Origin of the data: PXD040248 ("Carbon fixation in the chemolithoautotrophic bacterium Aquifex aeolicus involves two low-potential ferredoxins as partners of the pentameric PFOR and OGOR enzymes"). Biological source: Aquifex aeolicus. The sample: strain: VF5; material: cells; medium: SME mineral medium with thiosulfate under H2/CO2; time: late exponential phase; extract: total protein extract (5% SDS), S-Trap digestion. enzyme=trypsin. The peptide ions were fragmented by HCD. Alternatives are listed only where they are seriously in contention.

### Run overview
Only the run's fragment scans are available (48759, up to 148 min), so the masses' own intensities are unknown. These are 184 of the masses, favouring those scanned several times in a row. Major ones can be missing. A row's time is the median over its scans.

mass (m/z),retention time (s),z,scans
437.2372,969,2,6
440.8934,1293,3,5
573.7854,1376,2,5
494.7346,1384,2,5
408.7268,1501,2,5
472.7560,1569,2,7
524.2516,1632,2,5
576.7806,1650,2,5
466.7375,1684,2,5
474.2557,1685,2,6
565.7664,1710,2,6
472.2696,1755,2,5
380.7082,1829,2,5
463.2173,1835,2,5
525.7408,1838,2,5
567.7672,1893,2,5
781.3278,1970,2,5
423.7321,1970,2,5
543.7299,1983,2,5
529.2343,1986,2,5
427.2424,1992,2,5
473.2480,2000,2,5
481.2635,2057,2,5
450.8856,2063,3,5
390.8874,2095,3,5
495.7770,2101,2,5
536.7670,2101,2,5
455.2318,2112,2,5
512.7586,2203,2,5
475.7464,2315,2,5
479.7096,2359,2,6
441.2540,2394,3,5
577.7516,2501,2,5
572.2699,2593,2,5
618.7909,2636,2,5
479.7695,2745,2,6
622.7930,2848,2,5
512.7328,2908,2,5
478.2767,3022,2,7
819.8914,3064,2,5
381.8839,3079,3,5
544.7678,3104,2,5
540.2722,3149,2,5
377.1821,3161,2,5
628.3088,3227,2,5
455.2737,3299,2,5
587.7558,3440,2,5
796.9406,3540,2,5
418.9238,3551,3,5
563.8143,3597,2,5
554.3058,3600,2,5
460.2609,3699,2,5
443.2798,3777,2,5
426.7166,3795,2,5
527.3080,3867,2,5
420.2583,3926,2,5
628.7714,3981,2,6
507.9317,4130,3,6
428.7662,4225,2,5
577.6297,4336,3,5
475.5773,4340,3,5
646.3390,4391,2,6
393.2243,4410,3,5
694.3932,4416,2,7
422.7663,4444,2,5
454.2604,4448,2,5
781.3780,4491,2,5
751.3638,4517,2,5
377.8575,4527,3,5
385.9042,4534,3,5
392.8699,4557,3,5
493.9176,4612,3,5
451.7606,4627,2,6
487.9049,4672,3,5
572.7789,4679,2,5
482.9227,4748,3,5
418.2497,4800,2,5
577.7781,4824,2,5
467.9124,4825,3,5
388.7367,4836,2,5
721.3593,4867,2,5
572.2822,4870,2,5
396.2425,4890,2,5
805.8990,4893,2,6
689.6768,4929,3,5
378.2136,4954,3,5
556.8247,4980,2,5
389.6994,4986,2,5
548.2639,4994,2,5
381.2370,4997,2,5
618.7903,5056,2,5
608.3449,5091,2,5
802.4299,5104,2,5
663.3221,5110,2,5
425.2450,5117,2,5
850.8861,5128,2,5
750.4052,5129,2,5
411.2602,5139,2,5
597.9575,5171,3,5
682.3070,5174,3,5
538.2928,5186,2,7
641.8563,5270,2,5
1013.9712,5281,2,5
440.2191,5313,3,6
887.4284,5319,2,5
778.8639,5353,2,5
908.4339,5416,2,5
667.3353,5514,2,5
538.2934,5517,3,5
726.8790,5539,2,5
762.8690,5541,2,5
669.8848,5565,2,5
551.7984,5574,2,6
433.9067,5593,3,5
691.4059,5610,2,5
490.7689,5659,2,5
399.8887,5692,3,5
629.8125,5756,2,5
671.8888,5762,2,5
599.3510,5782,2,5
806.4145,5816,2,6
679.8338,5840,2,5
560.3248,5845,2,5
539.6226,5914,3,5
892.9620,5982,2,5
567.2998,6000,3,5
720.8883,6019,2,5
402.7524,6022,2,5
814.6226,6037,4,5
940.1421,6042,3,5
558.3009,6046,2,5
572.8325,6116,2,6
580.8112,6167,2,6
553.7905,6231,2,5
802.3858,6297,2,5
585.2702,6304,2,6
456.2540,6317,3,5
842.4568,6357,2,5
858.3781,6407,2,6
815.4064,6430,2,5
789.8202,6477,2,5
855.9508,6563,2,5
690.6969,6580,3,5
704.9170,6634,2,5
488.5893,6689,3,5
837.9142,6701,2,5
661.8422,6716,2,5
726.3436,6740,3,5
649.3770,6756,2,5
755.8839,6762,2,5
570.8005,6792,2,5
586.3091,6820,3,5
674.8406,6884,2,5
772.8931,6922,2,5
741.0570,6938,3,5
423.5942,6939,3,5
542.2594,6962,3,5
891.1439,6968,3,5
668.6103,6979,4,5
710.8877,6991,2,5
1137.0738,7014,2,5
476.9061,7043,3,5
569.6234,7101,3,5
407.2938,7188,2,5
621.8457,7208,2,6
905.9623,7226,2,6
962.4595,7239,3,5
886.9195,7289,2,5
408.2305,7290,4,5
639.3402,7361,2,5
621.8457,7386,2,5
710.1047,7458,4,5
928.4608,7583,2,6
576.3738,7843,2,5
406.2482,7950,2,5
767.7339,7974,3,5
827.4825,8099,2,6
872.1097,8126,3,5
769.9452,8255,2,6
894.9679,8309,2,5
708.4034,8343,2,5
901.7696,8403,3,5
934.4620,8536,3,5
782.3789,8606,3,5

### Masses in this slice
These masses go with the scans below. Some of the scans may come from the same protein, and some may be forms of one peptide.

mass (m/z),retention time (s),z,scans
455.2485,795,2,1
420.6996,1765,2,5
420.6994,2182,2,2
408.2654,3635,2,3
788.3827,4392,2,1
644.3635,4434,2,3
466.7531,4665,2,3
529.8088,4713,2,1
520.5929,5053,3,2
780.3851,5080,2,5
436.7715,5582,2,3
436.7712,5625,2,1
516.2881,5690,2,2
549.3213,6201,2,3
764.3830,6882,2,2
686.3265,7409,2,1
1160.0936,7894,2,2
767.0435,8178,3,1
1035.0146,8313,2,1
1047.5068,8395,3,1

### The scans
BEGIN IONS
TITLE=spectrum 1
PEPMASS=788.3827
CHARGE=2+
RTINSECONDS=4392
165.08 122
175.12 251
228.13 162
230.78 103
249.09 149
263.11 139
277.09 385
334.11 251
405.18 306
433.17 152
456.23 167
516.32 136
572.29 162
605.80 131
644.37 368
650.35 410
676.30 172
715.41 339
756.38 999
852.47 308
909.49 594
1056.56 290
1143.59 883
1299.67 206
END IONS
Potential peptides:
#1 M[Oxidation]EGVSFGHAGAIVER (99%)
Labelled peaks: 175.12 is y1; 516.32 is y4; 644.37 is y6; 715.41 is y7; 852.47 is y8; 909.49 is y9; 1056.56 is y10; 1143.59 is y11; 572.29 is y11++; 1299.67 is y13; 650.35 is y13++; 277.09 is b2; 334.11 is b3; 433.17 is b4; 249.09 is a2; 405.18 is a4; 756.38 is precursor-CH4SO++

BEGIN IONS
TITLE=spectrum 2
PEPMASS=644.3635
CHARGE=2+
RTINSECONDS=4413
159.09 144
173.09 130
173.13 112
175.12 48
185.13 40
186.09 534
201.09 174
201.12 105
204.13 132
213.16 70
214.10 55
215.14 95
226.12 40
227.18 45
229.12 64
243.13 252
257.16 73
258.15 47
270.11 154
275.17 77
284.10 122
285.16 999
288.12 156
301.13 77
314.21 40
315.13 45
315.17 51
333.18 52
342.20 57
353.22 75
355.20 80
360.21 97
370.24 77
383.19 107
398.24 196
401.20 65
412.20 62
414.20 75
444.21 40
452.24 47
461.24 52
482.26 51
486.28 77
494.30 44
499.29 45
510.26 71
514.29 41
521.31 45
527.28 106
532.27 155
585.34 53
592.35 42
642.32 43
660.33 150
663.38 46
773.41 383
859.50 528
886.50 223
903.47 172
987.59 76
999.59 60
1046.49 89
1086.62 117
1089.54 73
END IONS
Potential peptides:
#1 WNKPVAAFVAGK (99%)
Labelled peaks: 204.13 is y2; 275.17 is y3; 521.31 is y5; 592.35 is y6; 663.38 is y7; 859.50 is y9; 987.59 is y10; 494.30 is y10++; 301.13 is b2; 257.16 is y3-H2O; 258.15 is y3-NH3; 284.10 is b2-NH3; 412.20 is b3-NH3; 159.09 is imm(W)
Probable second peptide in the scan: AESLLLQAQEGK, 2+, precursor 643.85. Ions: 201.09 is b2; 288.12 is b3; 333.18 is y3; 401.20 is b4; 461.24 is y4; 514.29 is b5; 532.27 is y5; 660.33 is y6; 773.41 is y7; 886.50 is y8; 999.59 is y9; 1086.62 is y10

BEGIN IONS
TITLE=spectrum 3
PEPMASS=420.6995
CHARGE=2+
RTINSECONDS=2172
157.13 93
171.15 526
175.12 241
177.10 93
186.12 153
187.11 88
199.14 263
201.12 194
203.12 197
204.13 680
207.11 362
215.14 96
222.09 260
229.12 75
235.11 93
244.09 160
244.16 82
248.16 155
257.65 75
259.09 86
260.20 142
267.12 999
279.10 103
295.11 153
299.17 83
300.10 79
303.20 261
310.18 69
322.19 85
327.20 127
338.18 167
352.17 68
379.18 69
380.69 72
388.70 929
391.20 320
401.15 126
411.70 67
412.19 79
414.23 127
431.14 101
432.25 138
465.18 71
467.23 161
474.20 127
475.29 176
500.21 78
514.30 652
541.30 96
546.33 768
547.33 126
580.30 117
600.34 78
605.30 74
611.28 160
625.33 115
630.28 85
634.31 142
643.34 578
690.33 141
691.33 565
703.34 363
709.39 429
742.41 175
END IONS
Potential peptides:
#1 M[Oxidation]FNEVGK (99%)
Labelled peaks: 204.13 is y2; 303.20 is y3; 432.25 is y4; 295.11 is b2; 186.12 is y2-H2O; 187.11 is y2-NH3; 414.23 is y4-H2O; 338.18 is y6-H2O++; 474.20 is b4-CH4SO; 630.28 is b6-CH4SO; 267.12 is a2; 388.70 is precursor-CH4SO++; 411.70 is precursor-H2O++; 412.19 is precursor-NH3++

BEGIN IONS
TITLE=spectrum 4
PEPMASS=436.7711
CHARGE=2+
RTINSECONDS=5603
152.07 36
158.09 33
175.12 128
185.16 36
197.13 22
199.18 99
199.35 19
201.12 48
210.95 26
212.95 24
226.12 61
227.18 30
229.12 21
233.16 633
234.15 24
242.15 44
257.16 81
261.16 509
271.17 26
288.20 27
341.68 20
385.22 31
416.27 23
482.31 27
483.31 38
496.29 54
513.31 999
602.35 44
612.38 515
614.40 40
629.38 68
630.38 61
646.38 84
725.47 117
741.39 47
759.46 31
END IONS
Potential peptides:
#1 FLVPQIR (99%)
Labelled peaks: 175.12 is y1; 288.20 is y2; 416.27 is y3; 513.31 is y4; 257.16 is y4++; 612.38 is y5; 725.47 is y6; 261.16 is b2; 158.09 is y1-NH3; 271.17 is y2-NH3; 496.29 is y4-NH3; 233.16 is a2; 197.13 is internal-VP; 226.12 is internal-PQ; 242.15 is internal-QI

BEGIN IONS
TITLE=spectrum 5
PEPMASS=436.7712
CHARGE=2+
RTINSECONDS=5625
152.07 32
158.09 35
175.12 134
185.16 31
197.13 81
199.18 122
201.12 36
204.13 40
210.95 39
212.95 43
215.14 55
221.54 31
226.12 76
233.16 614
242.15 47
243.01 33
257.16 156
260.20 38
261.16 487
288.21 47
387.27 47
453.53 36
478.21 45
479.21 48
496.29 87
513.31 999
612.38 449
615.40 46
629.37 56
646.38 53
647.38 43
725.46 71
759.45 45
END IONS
Same precursor as scan 4 and at about the same time. Recurring here: that scan's b2, y1, y2, y4, y4++, y5 and y6.
Potential peptides:
#1 FLVPQIR (99%)
Labelled peaks: 175.12 is y1; 288.21 is y2; 513.31 is y4; 257.16 is y4++; 612.38 is y5; 725.46 is y6; 261.16 is b2; 158.09 is y1-NH3; 496.29 is y4-NH3; 233.16 is a2; 197.13 is internal-VP; 226.12 is internal-PQ; 242.15 is internal-QI

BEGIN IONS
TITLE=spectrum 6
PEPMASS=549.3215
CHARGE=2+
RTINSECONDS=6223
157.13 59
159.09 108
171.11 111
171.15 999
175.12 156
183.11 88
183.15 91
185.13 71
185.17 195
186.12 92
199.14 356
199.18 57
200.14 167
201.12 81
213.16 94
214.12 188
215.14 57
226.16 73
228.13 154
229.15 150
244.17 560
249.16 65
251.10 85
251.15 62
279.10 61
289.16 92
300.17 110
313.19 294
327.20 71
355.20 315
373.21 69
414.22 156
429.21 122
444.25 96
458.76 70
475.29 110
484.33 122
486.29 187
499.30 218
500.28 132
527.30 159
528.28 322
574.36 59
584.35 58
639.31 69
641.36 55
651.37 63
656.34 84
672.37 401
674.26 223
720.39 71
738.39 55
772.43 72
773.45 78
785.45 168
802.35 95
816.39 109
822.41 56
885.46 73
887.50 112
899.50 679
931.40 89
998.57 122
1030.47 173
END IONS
Potential peptides:
#1 VVNIWLEPK (99%)
Labelled peaks: 244.17 is y2; 373.21 is y3; 486.29 is y4; 672.37 is y5; 785.45 is y6; 899.50 is y7; 998.57 is y8; 199.14 is b2; 313.19 is b3; 226.16 is y2-H2O; 355.20 is y3-H2O; 171.15 is a2; 186.12 is internal-VN-CO; 200.14 is internal-NI-CO; 214.12 is internal-VN; 228.13 is internal-NI; 300.17 is internal-IW; 327.20 is internal-VNI; 414.22 is internal-NIW; 429.21 is internal-WLE; 527.30 is internal-NIWL; 159.09 is imm(W)

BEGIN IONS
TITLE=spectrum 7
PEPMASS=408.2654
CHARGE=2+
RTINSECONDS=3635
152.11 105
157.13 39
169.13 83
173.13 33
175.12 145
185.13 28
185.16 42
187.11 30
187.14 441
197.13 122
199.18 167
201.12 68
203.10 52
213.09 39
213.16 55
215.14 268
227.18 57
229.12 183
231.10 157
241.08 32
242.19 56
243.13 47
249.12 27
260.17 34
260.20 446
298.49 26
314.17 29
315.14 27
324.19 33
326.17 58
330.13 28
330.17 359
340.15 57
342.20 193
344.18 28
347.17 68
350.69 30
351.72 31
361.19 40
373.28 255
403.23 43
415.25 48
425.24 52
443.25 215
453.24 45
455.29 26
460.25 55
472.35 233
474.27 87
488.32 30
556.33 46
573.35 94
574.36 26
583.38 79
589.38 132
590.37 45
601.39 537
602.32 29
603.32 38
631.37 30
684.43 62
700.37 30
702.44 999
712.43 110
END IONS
Potential peptides:
#1 LTEVILK (99%)
Labelled peaks: 260.20 is y2; 373.28 is y3; 472.35 is y4; 601.39 is y5; 702.44 is y6; 351.72 is y6++; 215.14 is b2; 344.18 is b3; 443.25 is b4; 556.33 is b5; 242.19 is y2-H2O; 583.38 is y5-H2O; 684.43 is y6-H2O; 197.13 is b2-H2O; 326.17 is b3-H2O; 425.24 is b4-H2O; 187.14 is a2; 415.25 is a4; 185.16 is internal-VI-CO; 199.18 is internal-IL-CO; 201.12 is internal-EV-CO; 203.10 is internal-TE-CO; 213.09 is internal-TE-H2O; 213.16 is internal-VI; 227.18 is internal-IL; 229.12 is internal-EV; 231.10 is internal-TE; 324.19 is internal-EVI-H2O; 330.17 is internal-TEV; 342.20 is internal-EVI; 455.29 is internal-EVIL

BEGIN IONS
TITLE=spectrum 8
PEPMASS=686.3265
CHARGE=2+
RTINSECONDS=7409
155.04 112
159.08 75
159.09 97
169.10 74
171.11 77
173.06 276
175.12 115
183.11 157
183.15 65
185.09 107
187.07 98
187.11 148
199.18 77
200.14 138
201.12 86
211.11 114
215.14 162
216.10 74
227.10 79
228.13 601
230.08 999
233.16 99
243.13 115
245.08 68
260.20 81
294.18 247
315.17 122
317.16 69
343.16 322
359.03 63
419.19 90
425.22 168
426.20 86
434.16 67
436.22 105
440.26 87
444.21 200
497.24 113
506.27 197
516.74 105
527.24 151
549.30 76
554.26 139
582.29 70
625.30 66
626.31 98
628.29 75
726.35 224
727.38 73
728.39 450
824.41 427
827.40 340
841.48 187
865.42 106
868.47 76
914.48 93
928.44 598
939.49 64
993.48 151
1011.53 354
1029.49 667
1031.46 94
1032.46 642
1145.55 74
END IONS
Potential peptides:
#1 [Formyl]-SGGLTTTTAEMFK (90%)
Labelled peaks: 294.18 is y2; 425.22 is y3; 554.26 is y4; 625.30 is y5; 726.35 is y6; 827.40 is y7; 928.44 is y8; 1029.49 is y9; 173.06 is b2; 230.08 is b3; 343.16 is b4; 444.21 is b5; 155.04 is b2-H2O; 426.20 is b5-H2O; 527.24 is b6-H2O; 628.29 is b7-H2O; 315.17 is a4; 171.11 is internal-GL; 215.14 is internal-LT; 228.13 is internal-GGL

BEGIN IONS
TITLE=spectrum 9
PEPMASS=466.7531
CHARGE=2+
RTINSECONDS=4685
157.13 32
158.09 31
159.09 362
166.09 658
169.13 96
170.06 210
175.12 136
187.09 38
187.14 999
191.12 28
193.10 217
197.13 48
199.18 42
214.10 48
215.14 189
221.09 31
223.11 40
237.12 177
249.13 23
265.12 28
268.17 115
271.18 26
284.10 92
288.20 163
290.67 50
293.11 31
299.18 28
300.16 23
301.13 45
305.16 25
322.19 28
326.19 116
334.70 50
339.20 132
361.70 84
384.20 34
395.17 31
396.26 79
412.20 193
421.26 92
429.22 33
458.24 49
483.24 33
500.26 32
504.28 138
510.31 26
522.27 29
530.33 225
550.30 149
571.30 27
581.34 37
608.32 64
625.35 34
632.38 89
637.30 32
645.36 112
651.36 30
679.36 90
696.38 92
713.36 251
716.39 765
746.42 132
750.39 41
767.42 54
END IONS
Relative to scan 2, this peptide measures about 355.22 Da lighter. The peaks in common include scan 2's b2. Shifted by that mass: that scan's y5 to 166.09 (y1 here), y6 to 237.12 (y2 here), y9 to 504.28 (y5 here), y10 to 632.38 (y6 here).
Potential peptides:
#1 WNKPVAAF (99%)
Labelled peaks: 166.09 is y1; 237.12 is y2; 504.28 is y5; 632.38 is y6; 746.42 is y7; 301.13 is b2; 429.22 is b3; 625.35 is b5; 696.38 is b6; 767.42 is b7; 284.10 is b2-NH3; 412.20 is b3-NH3; 608.32 is b5-NH3; 679.36 is b6-NH3; 750.39 is b7-NH3; 458.24 is precursor-NH3++; 268.17 is internal-PVA; 339.20 is internal-PVAA; 396.26 is internal-KPVA; 159.09 is imm(W)

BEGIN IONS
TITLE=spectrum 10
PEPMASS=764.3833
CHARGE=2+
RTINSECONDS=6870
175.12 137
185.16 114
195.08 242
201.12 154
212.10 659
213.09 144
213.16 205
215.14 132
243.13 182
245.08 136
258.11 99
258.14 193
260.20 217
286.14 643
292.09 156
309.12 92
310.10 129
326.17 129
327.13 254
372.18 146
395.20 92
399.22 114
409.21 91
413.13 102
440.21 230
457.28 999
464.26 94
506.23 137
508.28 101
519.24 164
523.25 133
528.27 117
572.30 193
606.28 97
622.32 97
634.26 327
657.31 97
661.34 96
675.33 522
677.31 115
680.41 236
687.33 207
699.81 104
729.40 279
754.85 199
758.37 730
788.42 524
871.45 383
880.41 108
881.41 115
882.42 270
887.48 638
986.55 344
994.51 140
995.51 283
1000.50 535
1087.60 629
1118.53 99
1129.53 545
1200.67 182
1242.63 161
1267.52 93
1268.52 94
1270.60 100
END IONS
Potential peptides:
#1 ADVLEEIADDPNVK (99%)
Labelled peaks: 457.28 is y4; 572.30 is y5; 687.33 is y6; 758.37 is y7; 871.45 is y8; 1000.50 is y9; 1129.53 is y10; 1242.63 is y11; 286.14 is b3; 399.22 is b4; 528.27 is b5; 657.31 is b6; 258.14 is a3; 327.13 is internal-DPN; 372.18 is internal-LEE

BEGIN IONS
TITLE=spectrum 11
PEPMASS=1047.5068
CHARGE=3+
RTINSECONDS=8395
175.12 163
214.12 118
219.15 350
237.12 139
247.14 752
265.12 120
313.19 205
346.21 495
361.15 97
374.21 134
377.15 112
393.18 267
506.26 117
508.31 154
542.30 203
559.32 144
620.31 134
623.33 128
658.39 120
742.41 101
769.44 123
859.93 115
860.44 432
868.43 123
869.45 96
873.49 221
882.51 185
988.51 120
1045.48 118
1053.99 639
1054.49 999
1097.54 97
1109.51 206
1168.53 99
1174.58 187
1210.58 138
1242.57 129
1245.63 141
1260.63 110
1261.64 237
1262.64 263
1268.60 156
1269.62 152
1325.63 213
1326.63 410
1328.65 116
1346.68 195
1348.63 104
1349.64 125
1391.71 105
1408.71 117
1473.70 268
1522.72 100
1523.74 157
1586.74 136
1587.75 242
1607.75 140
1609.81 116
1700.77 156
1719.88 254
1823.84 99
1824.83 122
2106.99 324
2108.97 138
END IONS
Potential peptides:
#1 VFVVNVM[Oxidation]TQPGETDNFTAWDHIDTFLK (99%)
Labelled peaks: 508.31 is y4; 623.33 is y5; 873.49 is y7; 988.51 is y8; 1174.58 is y9; 1245.63 is y10; 1346.68 is y11; 1823.84 is y15; 2106.99 is y18; 1053.99 is y18++; 1168.53 is y20++; 1348.63 is y23++; 247.14 is b2; 346.21 is b3; 559.32 is b5; 658.39 is b6; 1328.65 is y11-H2O; 1045.48 is y18-NH3++; 1109.51 is y19-NH3++; 542.30 is b5-NH3; 219.15 is a2; 313.19 is internal-VVN; 361.15 is internal-NVM[Oxidation]; 377.15 is internal-DNF; 1054.49 is y18++ M+1; 1824.83 is y15 M+1

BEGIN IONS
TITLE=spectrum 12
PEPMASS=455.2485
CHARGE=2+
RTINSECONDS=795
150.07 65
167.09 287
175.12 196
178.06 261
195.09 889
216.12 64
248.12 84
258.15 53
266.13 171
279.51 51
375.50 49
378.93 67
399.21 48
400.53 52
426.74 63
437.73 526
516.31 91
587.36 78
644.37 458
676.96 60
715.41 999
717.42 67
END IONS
Against scan 1, the neutral mass is about 666.27 Da lighter. The peaks in common include scan 1's y1, y4, y6 and y7.
Potential peptides:
#1 GHAGAIVER (99%)
Labelled peaks: 175.12 is y1; 516.31 is y4; 587.36 is y5; 644.37 is y6; 715.41 is y7; 426.74 is y8++; 195.09 is b2; 266.13 is b3; 248.12 is b3-H2O; 167.09 is a2

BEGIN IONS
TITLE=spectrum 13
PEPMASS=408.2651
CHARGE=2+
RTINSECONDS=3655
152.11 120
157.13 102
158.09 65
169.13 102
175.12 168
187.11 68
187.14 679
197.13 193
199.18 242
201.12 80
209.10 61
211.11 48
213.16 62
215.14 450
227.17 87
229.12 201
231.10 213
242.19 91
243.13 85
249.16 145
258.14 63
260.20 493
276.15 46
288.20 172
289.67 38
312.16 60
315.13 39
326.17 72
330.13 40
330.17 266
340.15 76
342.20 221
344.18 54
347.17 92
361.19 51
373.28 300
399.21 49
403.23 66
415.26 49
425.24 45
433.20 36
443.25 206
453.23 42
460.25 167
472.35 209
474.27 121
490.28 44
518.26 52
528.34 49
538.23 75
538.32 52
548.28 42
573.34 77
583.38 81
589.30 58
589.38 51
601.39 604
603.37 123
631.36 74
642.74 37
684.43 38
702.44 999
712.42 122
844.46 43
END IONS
Same precursor as scan 7 and at about the same time. Shared peaks include that scan's b2, b3, b4, y2, y3, y4, y5 and y6.
Potential peptides:
#1 LTEVILK (99%)
Labelled peaks: 260.20 is y2; 373.28 is y3; 472.35 is y4; 601.39 is y5; 702.44 is y6; 215.14 is b2; 344.18 is b3; 443.25 is b4; 242.19 is y2-H2O; 583.38 is y5-H2O; 684.43 is y6-H2O; 197.13 is b2-H2O; 326.17 is b3-H2O; 425.24 is b4-H2O; 538.32 is b5-H2O; 187.14 is a2; 415.26 is a4; 199.18 is internal-IL-CO; 201.12 is internal-EV-CO; 211.11 is internal-EV-H2O; 213.16 is internal-VI; 227.17 is internal-IL; 229.12 is internal-EV; 231.10 is internal-TE; 312.16 is internal-TEV-H2O; 330.17 is internal-TEV; 342.20 is internal-EVI

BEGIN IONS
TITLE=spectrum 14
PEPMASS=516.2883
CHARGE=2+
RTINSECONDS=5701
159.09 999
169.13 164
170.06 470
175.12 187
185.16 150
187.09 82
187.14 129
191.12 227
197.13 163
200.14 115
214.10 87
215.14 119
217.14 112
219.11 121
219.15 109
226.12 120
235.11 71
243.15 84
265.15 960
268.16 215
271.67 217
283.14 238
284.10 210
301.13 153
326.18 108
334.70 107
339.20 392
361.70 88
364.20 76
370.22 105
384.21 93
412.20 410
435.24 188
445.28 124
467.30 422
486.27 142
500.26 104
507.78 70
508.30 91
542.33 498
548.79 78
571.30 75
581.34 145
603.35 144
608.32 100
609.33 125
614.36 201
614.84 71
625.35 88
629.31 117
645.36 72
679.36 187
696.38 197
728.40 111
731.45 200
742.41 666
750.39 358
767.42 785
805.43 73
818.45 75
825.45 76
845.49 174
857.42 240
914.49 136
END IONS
Against scan 9, this peptide measures about 99.07 Da heavier. Recurring here: that scan's b2, b5, b6 and b7. Shifted by that mass: that scan's y1 to 265.15 (y2 here), y5 to 603.35 (y6 here), y6 to 731.45 (y7 here), y7 to 845.49 (y8 here).
Potential peptides:
#1 WNKPVAAFV (99%)
Labelled peaks: 265.15 is y2; 603.35 is y6; 731.45 is y7; 845.49 is y8; 301.13 is b2; 625.35 is b5; 696.38 is b6; 767.42 is b7; 384.21 is b7++; 914.49 is b8; 284.10 is b2-NH3; 412.20 is b3-NH3; 608.32 is b5-NH3; 679.36 is b6-NH3; 750.39 is b7-NH3; 507.78 is precursor-NH3++; 169.13 is internal-PV-CO; 191.12 is internal-AF-CO; 197.13 is internal-PV; 219.11 is internal-AF; 243.15 is internal-NK; 268.16 is internal-PVA; 339.20 is internal-PVAA; 486.27 is internal-PVAAF; 159.09 is imm(W)

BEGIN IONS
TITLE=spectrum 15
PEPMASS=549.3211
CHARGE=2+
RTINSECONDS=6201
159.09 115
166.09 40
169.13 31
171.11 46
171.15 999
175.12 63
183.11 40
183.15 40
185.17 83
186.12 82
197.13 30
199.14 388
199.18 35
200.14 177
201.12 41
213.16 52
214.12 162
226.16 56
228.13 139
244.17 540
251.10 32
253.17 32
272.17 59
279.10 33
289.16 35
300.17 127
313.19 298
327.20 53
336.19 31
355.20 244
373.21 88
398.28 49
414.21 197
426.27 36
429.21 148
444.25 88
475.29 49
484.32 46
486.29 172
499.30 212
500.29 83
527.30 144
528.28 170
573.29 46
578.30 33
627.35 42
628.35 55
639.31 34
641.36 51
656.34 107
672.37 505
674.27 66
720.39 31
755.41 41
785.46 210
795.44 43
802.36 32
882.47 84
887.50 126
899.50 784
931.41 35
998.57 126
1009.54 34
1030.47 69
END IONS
Same precursor as scan 6 and at about the same time. Recurring here: that scan's b3, y2, y3, y4, y5, y6, y7 and y8.
Potential peptides:
#1 VVNIWLEPK (99%)
Labelled peaks: 244.17 is y2; 373.21 is y3; 486.29 is y4; 672.37 is y5; 785.46 is y6; 899.50 is y7; 998.57 is y8; 199.14 is b2; 313.19 is b3; 426.27 is b4; 226.16 is y2-H2O; 355.20 is y3-H2O; 882.47 is y7-NH3; 171.15 is a2; 398.28 is a4; 186.12 is internal-VN-CO; 200.14 is internal-NI-CO; 214.12 is internal-VN; 228.13 is internal-NI; 272.17 is internal-IW-CO; 300.17 is internal-IW; 327.20 is internal-VNI; 414.21 is internal-NIW; 429.21 is internal-WLE; 527.30 is internal-NIWL; 159.09 is imm(W)

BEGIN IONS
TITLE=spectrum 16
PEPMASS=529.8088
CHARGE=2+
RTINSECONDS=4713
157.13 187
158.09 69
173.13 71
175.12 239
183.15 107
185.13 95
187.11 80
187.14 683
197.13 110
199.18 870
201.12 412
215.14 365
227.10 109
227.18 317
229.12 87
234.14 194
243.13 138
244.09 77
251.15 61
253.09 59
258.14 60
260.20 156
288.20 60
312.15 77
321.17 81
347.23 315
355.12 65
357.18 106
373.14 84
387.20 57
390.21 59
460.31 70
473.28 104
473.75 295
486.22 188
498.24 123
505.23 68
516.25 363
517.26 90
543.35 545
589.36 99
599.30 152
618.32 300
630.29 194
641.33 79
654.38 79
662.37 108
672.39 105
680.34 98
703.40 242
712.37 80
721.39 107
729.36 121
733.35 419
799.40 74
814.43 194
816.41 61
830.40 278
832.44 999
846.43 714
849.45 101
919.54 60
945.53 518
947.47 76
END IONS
Potential peptides:
#1 ILENELLSK (99%)
Labelled peaks: 234.14 is y2; 347.23 is y3; 460.31 is y4; 589.36 is y5; 703.40 is y6; 832.44 is y7; 945.53 is y8; 227.18 is b2; 599.30 is b5; 814.43 is y7-H2O; 199.18 is a2; 355.12 is internal-ENE-H2O; 357.18 is internal-LEN; 373.14 is internal-ENE; 486.22 is internal-LENE
Probable second peptide in the scan: TLLDIDNTR, 2+, precursor 530.78. Ions: 175.12 is y1; 215.14 is b2; 390.21 is y3; 505.23 is y4; 618.32 is y5; 733.35 is y6; 846.43 is y7

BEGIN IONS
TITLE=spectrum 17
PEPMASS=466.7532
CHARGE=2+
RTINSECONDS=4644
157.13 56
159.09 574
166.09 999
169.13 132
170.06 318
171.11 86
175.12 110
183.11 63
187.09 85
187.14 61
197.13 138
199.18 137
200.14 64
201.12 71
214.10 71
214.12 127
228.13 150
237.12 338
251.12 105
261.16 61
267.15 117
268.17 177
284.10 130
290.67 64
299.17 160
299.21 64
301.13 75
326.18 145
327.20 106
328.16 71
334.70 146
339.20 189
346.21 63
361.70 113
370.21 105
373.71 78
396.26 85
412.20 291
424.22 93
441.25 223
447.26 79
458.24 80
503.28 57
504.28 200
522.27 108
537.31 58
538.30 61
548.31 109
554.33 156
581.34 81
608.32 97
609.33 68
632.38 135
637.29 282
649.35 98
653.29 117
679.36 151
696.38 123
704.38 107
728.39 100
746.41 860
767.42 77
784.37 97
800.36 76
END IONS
The same precursor as scan 9. The peaks in common include scan 9's b2, b6, b7, y1, y2, y5 and y6.
Potential peptides:
#1 WNKPVAAF (98%)
Labelled peaks: 166.09 is y1; 237.12 is y2; 504.28 is y5; 632.38 is y6; 301.13 is b2; 696.38 is b6; 767.42 is b7; 284.10 is b2-NH3; 412.20 is b3-NH3; 608.32 is b5-NH3; 679.36 is b6-NH3; 458.24 is precursor-NH3++; 169.13 is internal-PV-CO; 171.11 is internal-VA; 197.13 is internal-PV; 268.17 is internal-PVA; 339.20 is internal-PVAA; 396.26 is internal-KPVA; 159.09 is imm(W)

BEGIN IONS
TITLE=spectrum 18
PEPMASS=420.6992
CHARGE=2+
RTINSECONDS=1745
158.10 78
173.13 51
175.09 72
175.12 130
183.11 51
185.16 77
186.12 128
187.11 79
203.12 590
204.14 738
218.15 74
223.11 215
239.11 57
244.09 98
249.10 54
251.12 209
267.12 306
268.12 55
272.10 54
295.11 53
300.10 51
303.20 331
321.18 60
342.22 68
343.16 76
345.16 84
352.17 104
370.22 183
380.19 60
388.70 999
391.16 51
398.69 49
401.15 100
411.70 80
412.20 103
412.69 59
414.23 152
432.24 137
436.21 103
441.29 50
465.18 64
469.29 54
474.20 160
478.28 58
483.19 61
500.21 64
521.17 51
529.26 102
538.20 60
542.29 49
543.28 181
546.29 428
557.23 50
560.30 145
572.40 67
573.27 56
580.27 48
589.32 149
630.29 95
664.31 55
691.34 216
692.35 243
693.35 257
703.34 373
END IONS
The same precursor as scan 3, but 7 min earlier. The peaks in common include that scan's b2, y2, y3 and y4.
Potential peptides:
#1 M[Oxidation]FNEVGK (99%)
Labelled peaks: 204.14 is y2; 303.20 is y3; 432.24 is y4; 546.29 is y5; 693.35 is y6; 295.11 is b2; 538.20 is b4; 186.12 is y2-H2O; 187.11 is y2-NH3; 414.23 is y4-H2O; 529.26 is y5-NH3; 345.16 is b3-CH4SO; 474.20 is b4-CH4SO; 521.17 is b4-NH3; 573.27 is b5-CH4SO; 630.29 is b6-CH4SO; 267.12 is a2; 388.70 is precursor-CH4SO++; 343.16 is internal-NEV; 391.16 is internal-FNE

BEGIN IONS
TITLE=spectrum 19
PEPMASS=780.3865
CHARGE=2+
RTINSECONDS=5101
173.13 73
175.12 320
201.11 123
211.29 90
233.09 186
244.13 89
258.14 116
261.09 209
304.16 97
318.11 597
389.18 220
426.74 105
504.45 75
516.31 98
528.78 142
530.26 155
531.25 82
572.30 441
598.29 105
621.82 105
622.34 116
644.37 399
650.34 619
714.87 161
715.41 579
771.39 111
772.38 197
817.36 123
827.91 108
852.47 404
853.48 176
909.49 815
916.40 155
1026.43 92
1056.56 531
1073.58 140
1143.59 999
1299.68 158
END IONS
Relative to scan 1, the neutral mass is about 15.99 Da lighter. Recurring here: scan 1's y7, y8, y9, y10, y11, y11++, y13 and y13++. Moved by the same mass: that scan's b2 to 261.09, b3 to 318.11.
Potential peptides:
#1 MEGVSFGHAGAIVER (99%)
Labelled peaks: 175.12 is y1; 304.16 is y2; 516.31 is y4; 644.37 is y6; 715.41 is y7; 852.47 is y8; 426.74 is y8++; 909.49 is y9; 1056.56 is y10; 528.78 is y10++; 1143.59 is y11; 572.30 is y11++; 621.82 is y12++; 1299.68 is y13; 650.34 is y13++; 714.87 is y14++; 261.09 is b2; 318.11 is b3; 916.40 is b9; 1026.43 is b11-H2O; 233.09 is a2; 771.39 is precursor-H2O++; 244.13 is internal-GVS

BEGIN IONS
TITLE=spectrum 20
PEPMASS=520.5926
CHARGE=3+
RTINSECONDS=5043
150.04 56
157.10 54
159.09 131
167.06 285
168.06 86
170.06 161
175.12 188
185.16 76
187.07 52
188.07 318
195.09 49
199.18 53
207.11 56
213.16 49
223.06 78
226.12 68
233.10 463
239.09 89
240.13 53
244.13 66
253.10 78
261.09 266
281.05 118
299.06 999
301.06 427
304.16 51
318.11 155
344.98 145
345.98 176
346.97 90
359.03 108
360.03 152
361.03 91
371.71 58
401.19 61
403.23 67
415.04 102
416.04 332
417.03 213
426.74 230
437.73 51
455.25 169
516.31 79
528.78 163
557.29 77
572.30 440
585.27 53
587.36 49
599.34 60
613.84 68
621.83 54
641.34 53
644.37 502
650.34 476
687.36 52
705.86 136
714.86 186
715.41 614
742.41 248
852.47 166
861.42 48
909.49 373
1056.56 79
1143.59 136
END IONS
Same neutral mass as scan 19, in a different charge state. Shared peaks include that scan's y9, y10, y10++, y11, y11++, y12++, y13++ and y14++.
Potential peptides:
#1 MEGVSFGHAGAIVER (99%)
Labelled peaks: 175.12 is y1; 304.16 is y2; 403.23 is y3; 516.31 is y4; 644.37 is y6; 715.41 is y7; 852.47 is y8; 426.74 is y8++; 909.49 is y9; 455.25 is y9++; 1056.56 is y10; 528.78 is y10++; 1143.59 is y11; 572.30 is y11++; 621.83 is y12++; 650.34 is y13++; 714.86 is y14++; 261.09 is b2; 318.11 is b3; 641.34 is y13-H2O++; 705.86 is y14-H2O++; 233.10 is a2; 157.10 is internal-GV; 185.16 is internal-IV-CO; 187.07 is internal-EG; 195.09 is internal-GH; 213.16 is internal-IV; 226.12 is internal-GVS-H2O; 244.13 is internal-GVS

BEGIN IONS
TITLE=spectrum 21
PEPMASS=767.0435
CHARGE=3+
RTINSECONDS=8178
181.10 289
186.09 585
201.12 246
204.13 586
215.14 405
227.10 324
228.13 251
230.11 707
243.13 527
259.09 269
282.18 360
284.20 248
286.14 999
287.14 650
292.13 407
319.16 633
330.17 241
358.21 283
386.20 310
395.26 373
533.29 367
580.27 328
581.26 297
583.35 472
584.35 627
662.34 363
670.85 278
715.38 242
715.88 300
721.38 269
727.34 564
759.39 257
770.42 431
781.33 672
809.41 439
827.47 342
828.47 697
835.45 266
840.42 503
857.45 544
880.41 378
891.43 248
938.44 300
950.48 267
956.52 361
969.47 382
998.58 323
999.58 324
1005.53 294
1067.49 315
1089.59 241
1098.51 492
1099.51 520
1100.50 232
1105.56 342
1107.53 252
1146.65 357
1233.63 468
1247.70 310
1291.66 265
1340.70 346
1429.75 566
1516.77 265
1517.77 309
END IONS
Potential peptides:
#1 GDIIPSTYENVNLVAEFDDGK selected as M+3 (90%)
Labelled peaks: 204.13 is y2; 319.16 is y3; 581.26 is y5; 781.33 is y7; 880.41 is y8; 1107.53 is y10; 286.14 is b3

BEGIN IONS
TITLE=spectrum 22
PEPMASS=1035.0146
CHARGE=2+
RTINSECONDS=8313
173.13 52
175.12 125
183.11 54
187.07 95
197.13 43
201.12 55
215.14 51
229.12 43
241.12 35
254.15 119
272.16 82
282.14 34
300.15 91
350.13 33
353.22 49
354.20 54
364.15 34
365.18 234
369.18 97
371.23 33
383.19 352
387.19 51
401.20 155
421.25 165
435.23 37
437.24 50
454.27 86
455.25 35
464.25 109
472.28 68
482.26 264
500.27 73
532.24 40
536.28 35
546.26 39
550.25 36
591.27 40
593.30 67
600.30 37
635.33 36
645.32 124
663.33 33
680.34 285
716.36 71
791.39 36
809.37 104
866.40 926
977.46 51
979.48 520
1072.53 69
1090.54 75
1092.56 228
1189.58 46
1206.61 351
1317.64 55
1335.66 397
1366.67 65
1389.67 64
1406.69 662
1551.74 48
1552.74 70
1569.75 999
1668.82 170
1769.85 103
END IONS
Potential peptides:
#1 EGITVYAENLIGESGDFVR (99%)
Labelled peaks: 175.12 is y1; 421.25 is y3; 536.28 is y4; 593.30 is y5; 680.34 is y6; 809.37 is y7; 866.40 is y8; 979.48 is y9; 1092.56 is y10; 1206.61 is y11; 1335.66 is y12; 1406.69 is y13; 1569.75 is y14; 1668.82 is y15; 1769.85 is y16; 187.07 is b2; 300.15 is b3; 401.20 is b4; 500.27 is b5; 663.33 is b6; 977.46 is b9; 1090.54 is b10; 1189.58 is y11-NH3; 1317.64 is y12-H2O; 1551.74 is y14-H2O; 1552.74 is y14-NH3; 282.14 is b3-H2O; 383.19 is b4-H2O; 482.26 is b5-H2O; 645.32 is b6-H2O; 716.36 is b7-H2O; 1072.53 is b10-H2O; 272.16 is a3; 472.28 is a5; 173.13 is internal-TV-CO; 183.11 is internal-TV-H2O; 197.13 is internal-IT-H2O; 201.12 is internal-TV; 215.14 is internal-IT; 364.15 is internal-YAE; 371.23 is internal-GITV; 387.19 is internal-IGES

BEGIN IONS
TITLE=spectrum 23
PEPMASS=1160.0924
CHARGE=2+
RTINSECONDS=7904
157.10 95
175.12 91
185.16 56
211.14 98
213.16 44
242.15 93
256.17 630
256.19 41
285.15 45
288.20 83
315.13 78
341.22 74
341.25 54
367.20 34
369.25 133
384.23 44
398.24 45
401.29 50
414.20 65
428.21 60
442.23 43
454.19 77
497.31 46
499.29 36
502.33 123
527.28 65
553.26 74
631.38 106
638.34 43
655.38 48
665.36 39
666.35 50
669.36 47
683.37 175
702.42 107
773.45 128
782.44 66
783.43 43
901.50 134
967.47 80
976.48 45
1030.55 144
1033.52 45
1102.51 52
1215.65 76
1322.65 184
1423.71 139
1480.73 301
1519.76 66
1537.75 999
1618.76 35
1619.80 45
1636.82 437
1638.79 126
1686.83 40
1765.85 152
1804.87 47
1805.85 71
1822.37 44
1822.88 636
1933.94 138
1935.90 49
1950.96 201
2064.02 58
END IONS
Potential peptides:
#1 GVVIQGEVGGTYEEQAAETILR (99%)
Labelled peaks: 175.12 is y1; 288.20 is y2; 401.29 is y3; 502.33 is y4; 631.38 is y5; 702.42 is y6; 773.45 is y7; 901.50 is y8; 1030.55 is y9; 1322.65 is y11; 1423.71 is y12; 1480.73 is y13; 1537.75 is y14; 1636.82 is y15; 1765.85 is y16; 1822.88 is y17; 2064.02 is y19; 157.10 is b2; 256.17 is b3; 369.25 is b4; 497.31 is b5; 683.37 is b7; 782.44 is b8; 1619.80 is y15-NH3; 1804.87 is y17-H2O; 1805.85 is y17-NH3; 665.36 is b7-H2O; 666.35 is b7-NH3; 341.25 is a4; 655.38 is a7; 185.16 is internal-VI-CO; 213.16 is internal-VI; 242.15 is internal-IQ; 315.13 is internal-QGE; 341.22 is internal-VIQ; 398.24 is internal-VIQG; 414.20 is internal-QGEV; 428.21 is internal-IQGE

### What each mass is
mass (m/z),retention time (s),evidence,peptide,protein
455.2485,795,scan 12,GHAGAIVER,sucD1
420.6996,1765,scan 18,M[Oxidation]FNEVGK,sucD1
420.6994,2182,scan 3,M[Oxidation]FNEVGK,sucD1
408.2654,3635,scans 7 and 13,LTEVILK,aq_778
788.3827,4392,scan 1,M[Oxidation]EGVSFGHAGAIVER,sucD1
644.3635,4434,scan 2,WNKPVAAFVAGK,sucD1
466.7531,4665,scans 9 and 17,WNKPVAAF,sucD1
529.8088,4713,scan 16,ILENELLSK,aq_778
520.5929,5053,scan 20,MEGVSFGHAGAIVER,sucD1
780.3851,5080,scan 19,MEGVSFGHAGAIVER,sucD1
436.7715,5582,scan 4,FLVPQIR,aq_778
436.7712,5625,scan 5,FLVPQIR,aq_778
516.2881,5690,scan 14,WNKPVAAFV,sucD1
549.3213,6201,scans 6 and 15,VVNIWLEPK,aq_778
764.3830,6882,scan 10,ADVLEEIADDPNVK,sucD1
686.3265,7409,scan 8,[Formyl]-SGGLTTTTAEMFK,sucD1
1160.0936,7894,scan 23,GVVIQGEVGGTYEEQAAETILR,sucD1
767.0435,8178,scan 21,GDIIPSTYENVNLVAEFDDGK selected as M+3,aq_778
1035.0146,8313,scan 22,EGITVYAENLIGESGDFVR,aq_778
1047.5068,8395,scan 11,VFVVNVM[Oxidation]TQPGETDNFTAWDHIDTFLK,aq_778

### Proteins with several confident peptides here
- Scans 1, 2, 3, 8, 9, 10, 12, 14, 17, 18, 19, 20 and 23: 9 peptides of Succinyl-CoA ligase alpha subunit (sucD1, O67729). These scans cover residues 190-202, 225-260, 267-278, 283-297 and 308-314 of its 368 residues.
- Scans 4, 5, 6, 7, 11, 13, 15, 16, 21 and 22: 7 peptides of Putative gluconeogenesis factor (aq_778, O66974). These scans cover residues 123-143, 161-169, 202-208, 219-245, 288-306 and 312-327 of its 328 residues.